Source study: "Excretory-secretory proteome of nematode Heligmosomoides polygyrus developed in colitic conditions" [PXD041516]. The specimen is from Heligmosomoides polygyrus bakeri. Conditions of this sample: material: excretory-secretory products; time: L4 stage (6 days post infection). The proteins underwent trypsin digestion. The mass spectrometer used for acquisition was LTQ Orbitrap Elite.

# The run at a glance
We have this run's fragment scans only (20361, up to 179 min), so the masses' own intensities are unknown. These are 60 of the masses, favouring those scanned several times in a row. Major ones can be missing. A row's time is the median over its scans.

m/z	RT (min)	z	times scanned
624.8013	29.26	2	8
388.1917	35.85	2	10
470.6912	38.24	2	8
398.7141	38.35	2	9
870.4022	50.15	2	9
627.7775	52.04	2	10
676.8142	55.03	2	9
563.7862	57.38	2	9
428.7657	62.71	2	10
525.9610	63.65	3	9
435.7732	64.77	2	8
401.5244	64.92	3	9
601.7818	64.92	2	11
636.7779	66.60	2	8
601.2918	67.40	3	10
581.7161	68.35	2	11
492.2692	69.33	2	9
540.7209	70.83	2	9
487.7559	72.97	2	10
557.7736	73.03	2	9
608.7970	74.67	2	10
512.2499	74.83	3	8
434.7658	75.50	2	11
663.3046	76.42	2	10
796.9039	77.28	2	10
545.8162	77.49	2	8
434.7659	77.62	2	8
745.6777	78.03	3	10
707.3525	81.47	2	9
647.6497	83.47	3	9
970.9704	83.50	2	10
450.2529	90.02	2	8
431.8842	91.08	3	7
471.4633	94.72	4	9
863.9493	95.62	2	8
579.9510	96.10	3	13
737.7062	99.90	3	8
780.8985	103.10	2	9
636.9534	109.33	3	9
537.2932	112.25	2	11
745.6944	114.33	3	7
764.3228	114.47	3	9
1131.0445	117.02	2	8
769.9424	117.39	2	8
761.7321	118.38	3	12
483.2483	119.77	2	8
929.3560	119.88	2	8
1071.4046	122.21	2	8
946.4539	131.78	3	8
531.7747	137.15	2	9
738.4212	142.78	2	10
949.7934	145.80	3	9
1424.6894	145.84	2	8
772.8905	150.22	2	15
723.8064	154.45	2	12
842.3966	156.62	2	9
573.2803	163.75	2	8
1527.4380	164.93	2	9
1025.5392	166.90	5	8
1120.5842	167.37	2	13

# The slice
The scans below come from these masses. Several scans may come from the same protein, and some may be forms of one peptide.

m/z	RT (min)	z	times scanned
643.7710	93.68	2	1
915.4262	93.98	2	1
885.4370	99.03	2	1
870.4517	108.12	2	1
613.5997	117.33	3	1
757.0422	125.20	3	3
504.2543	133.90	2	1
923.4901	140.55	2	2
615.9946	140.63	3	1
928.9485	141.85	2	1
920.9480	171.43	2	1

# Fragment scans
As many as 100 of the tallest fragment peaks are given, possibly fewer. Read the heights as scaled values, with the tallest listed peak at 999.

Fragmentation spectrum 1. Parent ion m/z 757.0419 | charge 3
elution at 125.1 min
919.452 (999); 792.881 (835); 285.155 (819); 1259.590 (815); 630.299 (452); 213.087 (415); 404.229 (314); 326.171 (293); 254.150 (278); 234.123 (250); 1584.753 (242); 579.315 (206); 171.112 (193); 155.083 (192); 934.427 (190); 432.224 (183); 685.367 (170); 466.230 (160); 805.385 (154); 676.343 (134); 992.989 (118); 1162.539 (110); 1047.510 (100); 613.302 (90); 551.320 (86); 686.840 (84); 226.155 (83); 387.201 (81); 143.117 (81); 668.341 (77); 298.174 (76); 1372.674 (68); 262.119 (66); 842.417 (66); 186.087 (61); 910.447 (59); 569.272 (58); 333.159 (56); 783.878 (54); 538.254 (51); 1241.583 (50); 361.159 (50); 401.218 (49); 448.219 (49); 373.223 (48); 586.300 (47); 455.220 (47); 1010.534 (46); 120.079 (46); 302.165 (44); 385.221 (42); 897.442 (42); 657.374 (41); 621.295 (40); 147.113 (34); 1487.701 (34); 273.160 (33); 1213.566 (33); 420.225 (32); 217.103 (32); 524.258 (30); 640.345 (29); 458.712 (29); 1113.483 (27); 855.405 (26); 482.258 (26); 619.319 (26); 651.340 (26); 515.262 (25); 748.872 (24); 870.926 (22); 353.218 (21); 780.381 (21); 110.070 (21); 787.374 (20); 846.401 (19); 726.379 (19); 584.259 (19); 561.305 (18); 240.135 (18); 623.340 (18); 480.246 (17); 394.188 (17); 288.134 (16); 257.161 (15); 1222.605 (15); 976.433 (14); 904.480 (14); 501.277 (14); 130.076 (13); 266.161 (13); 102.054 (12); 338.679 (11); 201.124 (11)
Best candidate: VANFPGVPDIPDIEEGSFTHK (very strong, 99%)
Protein: Secreted protein (HPBE_LOCUS15233, A0A3P7ZP34)
Fragment annotation:
- y1, 147.11
- y3, 385.22
- y5, 619.32
- y6, 676.34
- y7, 805.39
- y8, 934.43
- y9, 1047.51
- y9(2+), 524.26
- y10, 1162.54
- y11, 1259.59
- y11(2+), 630.30
- y12, 1372.67
- y12(2+), 686.84
- y13, 1487.70
- y14, 1584.75
- y14(2+), 792.88
- y15(2+), 842.42
- y16(2+), 870.93
- y17(2+), 919.45
- y18(2+), 992.99
- b2, 171.11
- b3, 285.16
- b4, 432.22
- b6, 586.30
- b7, 685.37
- b9, 897.44
- b10, 1010.53
- b12, 1222.61
- y2-18, 266.16
- y4-17, 515.26
- y7-18, 787.37
- y7-18(2+), 394.19
- y8-18(2+), 458.71
- y11-18, 1241.58
- y11-18(2+), 621.30
- y14-18(2+), 783.88
- y17-18(2+), 910.45
- b6-17, 569.27
- b7-17, 668.34
- a2, 143.12
- a3, 257.16
- a4, 404.23
- a7, 657.37
- internal-PG, 155.08
- internal-AN, 186.09
- internal-PD, 213.09
- internal-NF-28, 234.12
- internal-PGV, 254.15
- internal-NF, 262.12
- internal-PDI, 326.17
- internal-ANF, 333.16
- internal-FPGV, 401.22
- internal-PGVPD, 466.23
- internal-PDIPD, 538.25
- internal-PGVPDI, 579.32
- internal-PDIEE, 584.26
- imm. E, 102.05
- imm. H, 110.07
- imm. F, 120.08

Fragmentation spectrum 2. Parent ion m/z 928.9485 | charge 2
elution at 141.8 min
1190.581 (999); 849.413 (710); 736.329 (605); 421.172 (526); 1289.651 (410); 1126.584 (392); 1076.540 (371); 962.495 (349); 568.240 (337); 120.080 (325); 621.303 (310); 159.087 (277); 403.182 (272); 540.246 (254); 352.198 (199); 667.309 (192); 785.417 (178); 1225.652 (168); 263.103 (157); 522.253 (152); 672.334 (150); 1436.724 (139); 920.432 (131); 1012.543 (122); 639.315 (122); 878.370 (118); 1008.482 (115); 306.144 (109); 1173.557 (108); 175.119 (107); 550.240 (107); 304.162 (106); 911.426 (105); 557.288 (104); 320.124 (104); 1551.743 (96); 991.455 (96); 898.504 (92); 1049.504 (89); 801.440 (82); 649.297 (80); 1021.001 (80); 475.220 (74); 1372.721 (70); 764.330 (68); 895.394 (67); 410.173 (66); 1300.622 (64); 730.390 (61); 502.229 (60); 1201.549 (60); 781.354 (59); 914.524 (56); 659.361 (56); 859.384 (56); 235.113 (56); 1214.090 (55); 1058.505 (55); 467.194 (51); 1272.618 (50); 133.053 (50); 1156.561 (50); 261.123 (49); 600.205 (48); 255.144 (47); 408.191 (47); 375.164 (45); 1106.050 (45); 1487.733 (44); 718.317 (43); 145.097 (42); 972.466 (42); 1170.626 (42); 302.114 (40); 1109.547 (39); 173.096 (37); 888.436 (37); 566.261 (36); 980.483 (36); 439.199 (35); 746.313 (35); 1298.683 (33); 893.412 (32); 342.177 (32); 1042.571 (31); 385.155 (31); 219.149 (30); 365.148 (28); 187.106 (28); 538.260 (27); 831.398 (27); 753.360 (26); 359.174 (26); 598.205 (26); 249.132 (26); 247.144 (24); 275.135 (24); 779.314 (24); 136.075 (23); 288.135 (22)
Best candidate: TGFDFVNNLIDAM(+15.99)VER (very strong, 99%)
Protein: Secreted protein (HPBE_LOCUS15233, A0A3P7ZP34)
Fragment annotation:
- y1, 175.12
- y2, 304.16
- y5, 621.30
- y6, 736.33
- y7, 849.41
- y8, 962.50
- y9, 1076.54
- y10, 1190.58
- y11, 1289.65
- y12, 1436.72
- y13, 1551.74
- b3, 306.14
- b4, 421.17
- b5, 568.24
- b6, 667.31
- b7, 781.35
- b8, 895.39
- b9, 1008.48
- y6-64, 672.33
- y6-18, 718.32
- y7-64, 785.42
- y7-18, 831.40
- y8-64, 898.50
- y9-64, 1012.54
- y10-64, 1126.58
- y10-17, 1173.56
- y11-64, 1225.65
- y11-17, 1272.62
- y12-64, 1372.72
- b3-18, 288.14
- b6-18, 649.30
- b7-17, 764.33
- b8-17, 878.37
- b9-17, 991.46
- a5, 540.25
- a6, 639.32
- a7, 753.36
- a9, 980.48
- precursor-17(2+), 920.43
- internal-FV-28, 219.15
- internal-FV, 247.14
- internal-FD, 263.10
- internal-GFD, 320.12
- internal-NNL, 342.18
- internal-FDF, 410.17
- internal-GFDF, 467.19
- imm. F, 120.08

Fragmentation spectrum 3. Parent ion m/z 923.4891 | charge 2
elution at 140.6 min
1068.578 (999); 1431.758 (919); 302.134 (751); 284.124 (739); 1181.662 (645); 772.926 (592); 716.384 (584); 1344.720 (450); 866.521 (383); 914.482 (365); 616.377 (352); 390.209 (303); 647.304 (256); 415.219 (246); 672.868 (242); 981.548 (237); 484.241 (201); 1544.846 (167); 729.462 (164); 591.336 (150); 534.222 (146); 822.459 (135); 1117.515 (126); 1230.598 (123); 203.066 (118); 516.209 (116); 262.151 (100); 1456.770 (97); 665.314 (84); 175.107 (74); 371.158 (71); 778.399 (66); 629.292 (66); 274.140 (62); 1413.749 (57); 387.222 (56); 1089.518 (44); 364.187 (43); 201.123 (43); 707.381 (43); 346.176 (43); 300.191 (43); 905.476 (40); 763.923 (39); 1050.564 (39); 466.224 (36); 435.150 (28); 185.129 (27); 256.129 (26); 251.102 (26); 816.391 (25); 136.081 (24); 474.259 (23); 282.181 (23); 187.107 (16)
Best candidate: DSVISYISDHILIQSR (very strong, 99%)
Protein: Secreted protein (HPBE_LOCUS15233, A0A3P7ZP34)
Fragment annotation:
- y2, 262.15
- y3, 390.21
- y5, 616.38
- y6, 729.46
- y7, 866.52
- y8, 981.55
- y9, 1068.58
- y10, 1181.66
- y10(2+), 591.34
- y11, 1344.72
- y11(2+), 672.87
- y12, 1431.76
- y12(2+), 716.38
- y13, 1544.85
- y13(2+), 772.93
- y14(2+), 822.46
- b2, 203.07
- b3, 302.13
- b4, 415.22
- b6, 665.31
- b7, 778.40
- b10, 1117.52
- b11, 1230.60
- b13, 1456.77
- y9-18, 1050.56
- y12-18, 1413.75
- y12-18(2+), 707.38
- y13-18(2+), 763.92
- b3-18, 284.12
- b5-18, 484.24
- b6-18, 647.30
- a3, 274.14
- a4, 387.22
- a10, 1089.52
- precursor-18(2+), 914.48
- internal-SV, 187.11
- internal-IS, 201.12
- internal-SY, 251.10
- internal-SVI-18, 282.18
- internal-SVI, 300.19
- internal-ISY-18, 346.18
- internal-ISY, 364.19

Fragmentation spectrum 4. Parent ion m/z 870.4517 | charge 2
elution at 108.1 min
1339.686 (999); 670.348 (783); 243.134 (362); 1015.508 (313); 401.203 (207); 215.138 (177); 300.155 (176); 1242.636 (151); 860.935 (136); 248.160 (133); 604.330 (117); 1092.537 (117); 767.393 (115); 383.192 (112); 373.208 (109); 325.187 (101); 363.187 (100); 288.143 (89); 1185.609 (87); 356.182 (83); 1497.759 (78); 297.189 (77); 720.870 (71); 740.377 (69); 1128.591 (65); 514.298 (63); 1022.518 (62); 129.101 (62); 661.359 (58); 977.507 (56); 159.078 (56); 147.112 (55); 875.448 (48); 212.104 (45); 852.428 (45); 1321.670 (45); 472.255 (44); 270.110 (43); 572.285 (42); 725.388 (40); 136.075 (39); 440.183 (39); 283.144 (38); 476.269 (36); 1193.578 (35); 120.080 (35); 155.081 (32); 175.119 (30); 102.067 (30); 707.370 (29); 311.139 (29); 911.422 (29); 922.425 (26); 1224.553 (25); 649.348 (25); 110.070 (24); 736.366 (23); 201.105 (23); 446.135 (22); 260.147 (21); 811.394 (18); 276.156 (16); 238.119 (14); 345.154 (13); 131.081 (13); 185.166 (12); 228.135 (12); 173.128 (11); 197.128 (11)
Best candidate: LEGTPGGIFTYGAIDTK (strong, 90%)
Protein: Peptidase A1 domain-containing protein (HPBE_LOCUS5492, A0A183FFX8)
Fragment annotation:
- y1, 147.11
- y2, 248.16
- y3, 363.19
- y4, 476.27
- y6, 604.33
- y7, 767.39
- y9, 1015.51
- y10, 1128.59
- y11, 1185.61
- y12, 1242.64
- y13, 1339.69
- y13(2+), 670.35
- y14(2+), 720.87
- y15, 1497.76
- b2, 243.13
- b3, 300.16
- b4, 401.20
- b8, 725.39
- b12, 1193.58
- y1-18, 129.10
- y13-18, 1321.67
- y15-18(2+), 740.38
- b4-18, 383.19
- b8-18, 707.37
- a2, 215.14
- a4, 373.21
- internal-GT-28, 131.08
- internal-PG, 155.08
- internal-GT, 159.08
- internal-PGG, 212.10
- internal-GGI, 228.14
- internal-PGGI, 325.19
- internal-PGGIF, 472.26
- imm. F, 120.08
- imm. Y, 136.08

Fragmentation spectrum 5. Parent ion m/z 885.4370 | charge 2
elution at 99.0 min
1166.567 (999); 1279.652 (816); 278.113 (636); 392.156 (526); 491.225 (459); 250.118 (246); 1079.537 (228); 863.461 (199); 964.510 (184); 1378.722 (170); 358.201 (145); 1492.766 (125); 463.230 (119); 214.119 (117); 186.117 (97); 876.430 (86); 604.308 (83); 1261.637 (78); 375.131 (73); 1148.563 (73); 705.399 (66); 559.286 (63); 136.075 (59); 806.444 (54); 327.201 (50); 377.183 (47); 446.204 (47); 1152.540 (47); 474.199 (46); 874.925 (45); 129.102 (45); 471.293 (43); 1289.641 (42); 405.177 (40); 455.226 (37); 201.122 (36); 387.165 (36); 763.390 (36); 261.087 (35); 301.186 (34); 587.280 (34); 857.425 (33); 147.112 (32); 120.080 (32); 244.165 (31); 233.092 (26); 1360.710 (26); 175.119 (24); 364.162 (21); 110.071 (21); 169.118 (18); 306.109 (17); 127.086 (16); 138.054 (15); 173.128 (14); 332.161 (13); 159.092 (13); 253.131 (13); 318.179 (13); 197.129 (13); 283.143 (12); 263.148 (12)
Best candidate: NYNVISDTGTSFIGGPK (very strong, 99%)
Protein: Peptidase A1 domain-containing protein (HPBE_LOCUS5492, A0A183FFX8)
Fragment annotation:
- y1, 147.11
- y2, 244.17
- y3, 301.19
- y5, 471.29
- y7, 705.40
- y8, 806.44
- y9, 863.46
- y10, 964.51
- y11, 1079.54
- y12, 1166.57
- y13, 1279.65
- y14, 1378.72
- y15, 1492.77
- b2, 278.11
- b3, 392.16
- b4, 491.23
- b5, 604.31
- y1-18, 129.10
- y12-18, 1148.56
- y13-18, 1261.64
- y14-18, 1360.71
- b2-17, 261.09
- b3-17, 375.13
- b4-17, 474.20
- b5-17, 587.28
- a2, 250.12
- a3, 364.16
- a4, 463.23
- precursor-18(2+), 876.43
- internal-IS-28, 173.13
- internal-IS, 201.12
- internal-NV, 214.12
- internal-FIG, 318.18
- internal-NVI, 327.20
- internal-YNV, 377.18
- imm. F, 120.08
- imm. Y, 136.08

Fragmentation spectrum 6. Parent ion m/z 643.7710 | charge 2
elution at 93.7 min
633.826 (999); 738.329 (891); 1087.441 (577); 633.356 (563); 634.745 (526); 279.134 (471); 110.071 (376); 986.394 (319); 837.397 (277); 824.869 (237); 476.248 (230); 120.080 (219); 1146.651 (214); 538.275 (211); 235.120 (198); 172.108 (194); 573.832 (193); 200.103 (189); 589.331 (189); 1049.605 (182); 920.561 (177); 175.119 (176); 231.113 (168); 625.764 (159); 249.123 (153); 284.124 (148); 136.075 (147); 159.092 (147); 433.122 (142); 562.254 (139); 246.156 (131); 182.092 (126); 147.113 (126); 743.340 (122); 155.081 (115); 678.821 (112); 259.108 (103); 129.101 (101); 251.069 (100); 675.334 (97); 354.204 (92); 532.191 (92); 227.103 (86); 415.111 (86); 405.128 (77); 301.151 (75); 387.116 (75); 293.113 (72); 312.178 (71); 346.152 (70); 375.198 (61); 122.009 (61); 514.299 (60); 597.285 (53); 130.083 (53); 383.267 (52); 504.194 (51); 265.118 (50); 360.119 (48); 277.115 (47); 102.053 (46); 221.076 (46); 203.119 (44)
Best candidate: QATC(+45.99)VC(+45.99)ITEAR (very strong, 99%)
Protein: Secreted protein (HPBE_LOCUS15233, A0A3P7ZP34)
Fragment annotation:
- y1, 175.12
- y2, 246.16
- y3, 375.20
- y4, 476.25
- y5, 589.33
- y6, 738.33
- y7, 837.40
- y8, 986.39
- y9, 1087.44
- b2, 200.10
- b3, 301.15
- b2-18, 182.09
- b3-17, 284.12
- b4-17, 433.12
- b5-17, 532.19
- a2, 172.11

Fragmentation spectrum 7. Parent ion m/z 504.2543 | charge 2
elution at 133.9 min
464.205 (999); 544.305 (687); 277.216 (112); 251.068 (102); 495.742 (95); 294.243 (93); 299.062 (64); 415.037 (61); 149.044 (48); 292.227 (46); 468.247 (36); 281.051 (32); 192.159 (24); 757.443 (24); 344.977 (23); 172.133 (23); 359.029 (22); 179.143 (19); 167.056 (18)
Best candidate: unknown

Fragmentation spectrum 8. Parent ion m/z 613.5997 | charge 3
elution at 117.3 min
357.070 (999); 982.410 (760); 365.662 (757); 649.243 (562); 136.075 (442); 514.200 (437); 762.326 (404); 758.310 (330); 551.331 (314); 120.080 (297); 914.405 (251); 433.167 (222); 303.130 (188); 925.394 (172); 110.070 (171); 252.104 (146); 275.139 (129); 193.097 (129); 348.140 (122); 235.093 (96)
Best candidate: C(+45.99)LHNPFVGYLSEHC(+45.99)K (very strong, 99%)
Protein: Secreted protein (HPBE_LOCUS15233, A0A3P7ZP34)
Fragment annotation:
- y3, 433.17
- y5, 649.24
- y6, 762.33
- y7, 925.39
- y8, 982.41
- b6, 758.31
- b8, 914.41
- a2, 235.09
- imm. H, 110.07
- imm. F, 120.08
- imm. Y, 136.08

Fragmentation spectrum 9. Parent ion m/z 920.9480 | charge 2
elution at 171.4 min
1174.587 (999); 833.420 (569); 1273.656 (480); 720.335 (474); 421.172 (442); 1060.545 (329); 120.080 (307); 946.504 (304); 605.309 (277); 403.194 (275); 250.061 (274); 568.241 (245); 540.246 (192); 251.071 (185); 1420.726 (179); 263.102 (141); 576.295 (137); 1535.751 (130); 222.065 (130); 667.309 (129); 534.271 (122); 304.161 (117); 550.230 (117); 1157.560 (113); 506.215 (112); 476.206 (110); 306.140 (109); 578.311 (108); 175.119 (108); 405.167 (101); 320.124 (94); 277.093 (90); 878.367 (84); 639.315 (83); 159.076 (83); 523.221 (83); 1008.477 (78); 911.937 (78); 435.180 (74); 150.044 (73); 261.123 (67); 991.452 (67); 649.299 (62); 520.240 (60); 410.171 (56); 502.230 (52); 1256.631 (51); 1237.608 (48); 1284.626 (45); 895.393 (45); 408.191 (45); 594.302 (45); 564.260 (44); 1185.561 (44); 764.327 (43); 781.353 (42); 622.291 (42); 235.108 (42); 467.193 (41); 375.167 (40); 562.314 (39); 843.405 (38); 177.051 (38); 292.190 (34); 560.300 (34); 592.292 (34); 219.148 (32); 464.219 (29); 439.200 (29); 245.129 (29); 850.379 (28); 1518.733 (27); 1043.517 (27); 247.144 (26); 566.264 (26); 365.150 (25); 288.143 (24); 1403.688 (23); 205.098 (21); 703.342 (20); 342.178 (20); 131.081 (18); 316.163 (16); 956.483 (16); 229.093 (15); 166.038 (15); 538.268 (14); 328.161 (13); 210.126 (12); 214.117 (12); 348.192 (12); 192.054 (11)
Relative to scan 2, this peptide measures about 16.00 Da lighter. The peaks in common include that scan's b4, b5, b6, b7, b8, b9, y1 and y2. Moved by the same mass: scan 2's y5 to 605.31, y6 to 720.34, y7 to 833.42, y8 to 946.50, y9 to 1060.55.
Best candidate: TGFDFVNNLIDAMVER (very strong, 99%)
Protein: Secreted protein (HPBE_LOCUS15233, A0A3P7ZP34)
Fragment annotation:
- y1, 175.12
- y2, 304.16
- y4, 534.27
- y5, 605.31
- y6, 720.34
- y7, 833.42
- y8, 946.50
- y9, 1060.55
- y10, 1174.59
- y11, 1273.66
- y12, 1420.73
- y13, 1535.75
- b2, 159.08
- b4, 421.17
- b5, 568.24
- b6, 667.31
- b7, 781.35
- b8, 895.39
- b9, 1008.48
- y9-17, 1043.52
- y10-17, 1157.56
- y11-17, 1256.63
- y12-17, 1403.69
- y13-17, 1518.73
- b5-18, 550.23
- b6-18, 649.30
- b7-17, 764.33
- b8-17, 878.37
- b9-17, 991.45
- a2, 131.08
- a5, 540.25
- a6, 639.32
- precursor-18(2+), 911.94
- internal-GF, 205.10
- internal-VN, 214.12
- internal-FV-28, 219.15
- internal-NN, 229.09
- internal-FD-28, 235.11
- internal-FV, 247.14
- internal-FD, 263.10
- internal-GFD, 320.12
- internal-VNN, 328.16
- internal-NNL, 342.18
- internal-FDF, 410.17
- internal-GFDF, 467.19
- imm. F, 120.08

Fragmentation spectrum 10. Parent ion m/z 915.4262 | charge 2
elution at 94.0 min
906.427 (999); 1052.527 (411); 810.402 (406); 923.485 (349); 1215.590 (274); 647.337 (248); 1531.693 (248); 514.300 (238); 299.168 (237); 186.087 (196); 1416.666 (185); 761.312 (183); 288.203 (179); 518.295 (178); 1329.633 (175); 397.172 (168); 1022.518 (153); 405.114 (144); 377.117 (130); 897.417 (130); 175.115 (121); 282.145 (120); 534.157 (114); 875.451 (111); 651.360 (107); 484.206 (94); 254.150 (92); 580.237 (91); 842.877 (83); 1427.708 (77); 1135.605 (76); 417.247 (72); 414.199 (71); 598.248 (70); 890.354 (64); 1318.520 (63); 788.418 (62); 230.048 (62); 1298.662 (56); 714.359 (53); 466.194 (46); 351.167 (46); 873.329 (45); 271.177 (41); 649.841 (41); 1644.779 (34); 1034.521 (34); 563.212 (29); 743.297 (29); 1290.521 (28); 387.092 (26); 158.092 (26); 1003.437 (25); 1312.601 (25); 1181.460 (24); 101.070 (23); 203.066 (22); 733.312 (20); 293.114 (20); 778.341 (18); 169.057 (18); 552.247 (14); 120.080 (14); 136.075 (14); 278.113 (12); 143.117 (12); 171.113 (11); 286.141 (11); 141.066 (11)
Best candidate: QGIDSNYELYETEIR (strong, 90%)
Protein: Secreted protein (HPBE_LOCUS15233, A0A3P7ZP34)
Fragment annotation:
- y2, 288.20
- y3, 417.25
- y4, 518.30
- y5, 647.34
- y6, 810.40
- y7, 923.49
- y8, 1052.53
- y9, 1215.59
- y10, 1329.63
- y11, 1416.67
- y12, 1531.69
- y13, 1644.78
- b2, 186.09
- b4, 414.20
- b7, 778.34
- y8-18, 1034.52
- y10-17, 1312.60
- b3-17, 282.15
- b4-17, 397.17
- b5-17, 484.21
- b6-17, 598.25
- b7-17, 761.31
- b8-17, 890.35
- b9-17, 1003.44
- a1, 101.07
- a2, 158.09
- a3, 271.18
- precursor-18(2+), 906.43
- internal-GI-28, 143.12
- internal-GI, 171.11
- internal-DS, 203.07
- internal-NY, 278.11
- internal-GID, 286.14
- internal-YE, 293.11
- imm. Y, 136.08

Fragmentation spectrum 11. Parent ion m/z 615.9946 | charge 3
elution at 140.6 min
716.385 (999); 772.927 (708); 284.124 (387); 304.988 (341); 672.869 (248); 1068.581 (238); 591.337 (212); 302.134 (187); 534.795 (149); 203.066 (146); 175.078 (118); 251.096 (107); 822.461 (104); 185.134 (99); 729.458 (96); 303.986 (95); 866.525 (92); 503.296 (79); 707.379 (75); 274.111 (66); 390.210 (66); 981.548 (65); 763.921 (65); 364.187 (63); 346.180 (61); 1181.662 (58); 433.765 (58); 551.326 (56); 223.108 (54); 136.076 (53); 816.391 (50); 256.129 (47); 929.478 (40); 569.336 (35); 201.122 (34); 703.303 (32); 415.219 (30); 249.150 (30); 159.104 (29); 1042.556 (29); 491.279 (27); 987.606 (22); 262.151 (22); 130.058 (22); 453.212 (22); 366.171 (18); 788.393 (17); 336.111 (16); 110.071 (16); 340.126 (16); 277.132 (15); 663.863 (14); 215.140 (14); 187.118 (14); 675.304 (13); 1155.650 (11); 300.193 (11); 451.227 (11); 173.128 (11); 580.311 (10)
The same neutral mass as scan 3, in a different charge state and at about the same time. Recurring here: that scan's y8, y9, y10, y10(2+), y11(2+), y12(2+), y13(2+) and y14(2+).
Best candidate: DSVISYISDHILIQSR (very strong, 99%)
Protein: Secreted protein (HPBE_LOCUS15233, A0A3P7ZP34)
Fragment annotation:
- y2, 262.15
- y3, 390.21
- y4, 503.30
- y6, 729.46
- y7, 866.53
- y7(2+), 433.77
- y8, 981.55
- y8(2+), 491.28
- y9, 1068.58
- y9(2+), 534.80
- y10, 1181.66
- y10(2+), 591.34
- y11(2+), 672.87
- y12(2+), 716.39
- y13(2+), 772.93
- y14(2+), 822.46
- b2, 203.07
- b3, 302.13
- b4, 415.22
- y11-18(2+), 663.86
- y12-18(2+), 707.38
- y13-18(2+), 763.92
- b3-18, 284.12
- internal-IS-28, 173.13
- internal-IS, 201.12
- internal-SVI, 300.19
- internal-SDH, 340.13
- internal-ISY-18, 346.18
- internal-ISY, 364.19
- internal-ISDH, 453.21
- imm. H, 110.07
- imm. Y, 136.08

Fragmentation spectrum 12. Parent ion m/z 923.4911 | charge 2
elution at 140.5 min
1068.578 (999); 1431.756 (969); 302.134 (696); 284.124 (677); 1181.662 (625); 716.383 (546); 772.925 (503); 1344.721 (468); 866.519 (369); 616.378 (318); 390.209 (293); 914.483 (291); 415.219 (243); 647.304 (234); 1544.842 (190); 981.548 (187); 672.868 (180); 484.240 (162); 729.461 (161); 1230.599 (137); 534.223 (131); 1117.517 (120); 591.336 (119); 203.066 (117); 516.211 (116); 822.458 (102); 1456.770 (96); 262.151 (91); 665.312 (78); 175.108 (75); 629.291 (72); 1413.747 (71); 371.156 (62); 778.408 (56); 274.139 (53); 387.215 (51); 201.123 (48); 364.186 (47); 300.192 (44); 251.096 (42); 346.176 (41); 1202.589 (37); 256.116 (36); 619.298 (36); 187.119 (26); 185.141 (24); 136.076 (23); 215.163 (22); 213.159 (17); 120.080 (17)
The same precursor as scan 3 and at about the same time. The peaks in common include scan 3's y10(2+), y11, y11(2+), y12, y12(2+), y13, y13(2+) and y14(2+).
Best candidate: DSVISYISDHILIQSR (very strong, 99%)
Protein: Secreted protein (HPBE_LOCUS15233, A0A3P7ZP34)
Fragment annotation:
- y2, 262.15
- y3, 390.21
- y5, 616.38
- y6, 729.46
- y7, 866.52
- y8, 981.55
- y9, 1068.58
- y10, 1181.66
- y10(2+), 591.34
- y11, 1344.72
- y11(2+), 672.87
- y12, 1431.76
- y12(2+), 716.38
- y13, 1544.84
- y13(2+), 772.93
- y14(2+), 822.46
- b2, 203.07
- b3, 302.13
- b4, 415.22
- b6, 665.31
- b10, 1117.52
- b11, 1230.60
- b13, 1456.77
- y12-18, 1413.75
- b3-18, 284.12
- b5-18, 484.24
- b6-18, 647.30
- a3, 274.14
- precursor-18(2+), 914.48
- internal-IS, 201.12
- internal-VI, 213.16
- internal-SVI, 300.19
- internal-ISY-18, 346.18
- internal-ISY, 364.19
- imm. Y, 136.08

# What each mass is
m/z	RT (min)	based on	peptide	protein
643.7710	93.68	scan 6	QATC(+45.99)VC(+45.99)ITEAR	Secreted protein (A0A3P7ZP34)
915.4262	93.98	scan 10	QGIDSNYELYETEIR	Secreted protein (A0A3P7ZP34)
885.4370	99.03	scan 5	NYNVISDTGTSFIGGPK	Peptidase A1 domain-containing protein (A0A183FFX8)
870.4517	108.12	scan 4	LEGTPGGIFTYGAIDTK	Peptidase A1 domain-containing protein (A0A183FFX8)
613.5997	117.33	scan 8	C(+45.99)LHNPFVGYLSEHC(+45.99)K	Secreted protein (A0A3P7ZP34)
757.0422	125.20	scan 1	VANFPGVPDIPDIEEGSFTHK	Secreted protein (A0A3P7ZP34)
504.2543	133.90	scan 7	no label	-
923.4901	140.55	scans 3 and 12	DSVISYISDHILIQSR	Secreted protein (A0A3P7ZP34)
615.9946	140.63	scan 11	DSVISYISDHILIQSR	Secreted protein (A0A3P7ZP34)
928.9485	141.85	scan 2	TGFDFVNNLIDAM(+15.99)VER	Secreted protein (A0A3P7ZP34)
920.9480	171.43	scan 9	TGFDFVNNLIDAMVER	Secreted protein (A0A3P7ZP34)

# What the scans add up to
- Scans 1, 2, 3, 6, 8, 9, 10, 11 and 12: 6 peptides of Secreted protein (HPBE_LOCUS15233, A0A3P7ZP34). These scans cover residues 36-50, 140-176, 194-208, 231-241 and 339-354 of its 366 residues.
- Scans 4 and 5: 2 peptides of Peptidase A1 domain-containing protein (HPBE_LOCUS5492, A0A183FFX8). These scans cover residues 218-234 and 268-284 of its 386 residues.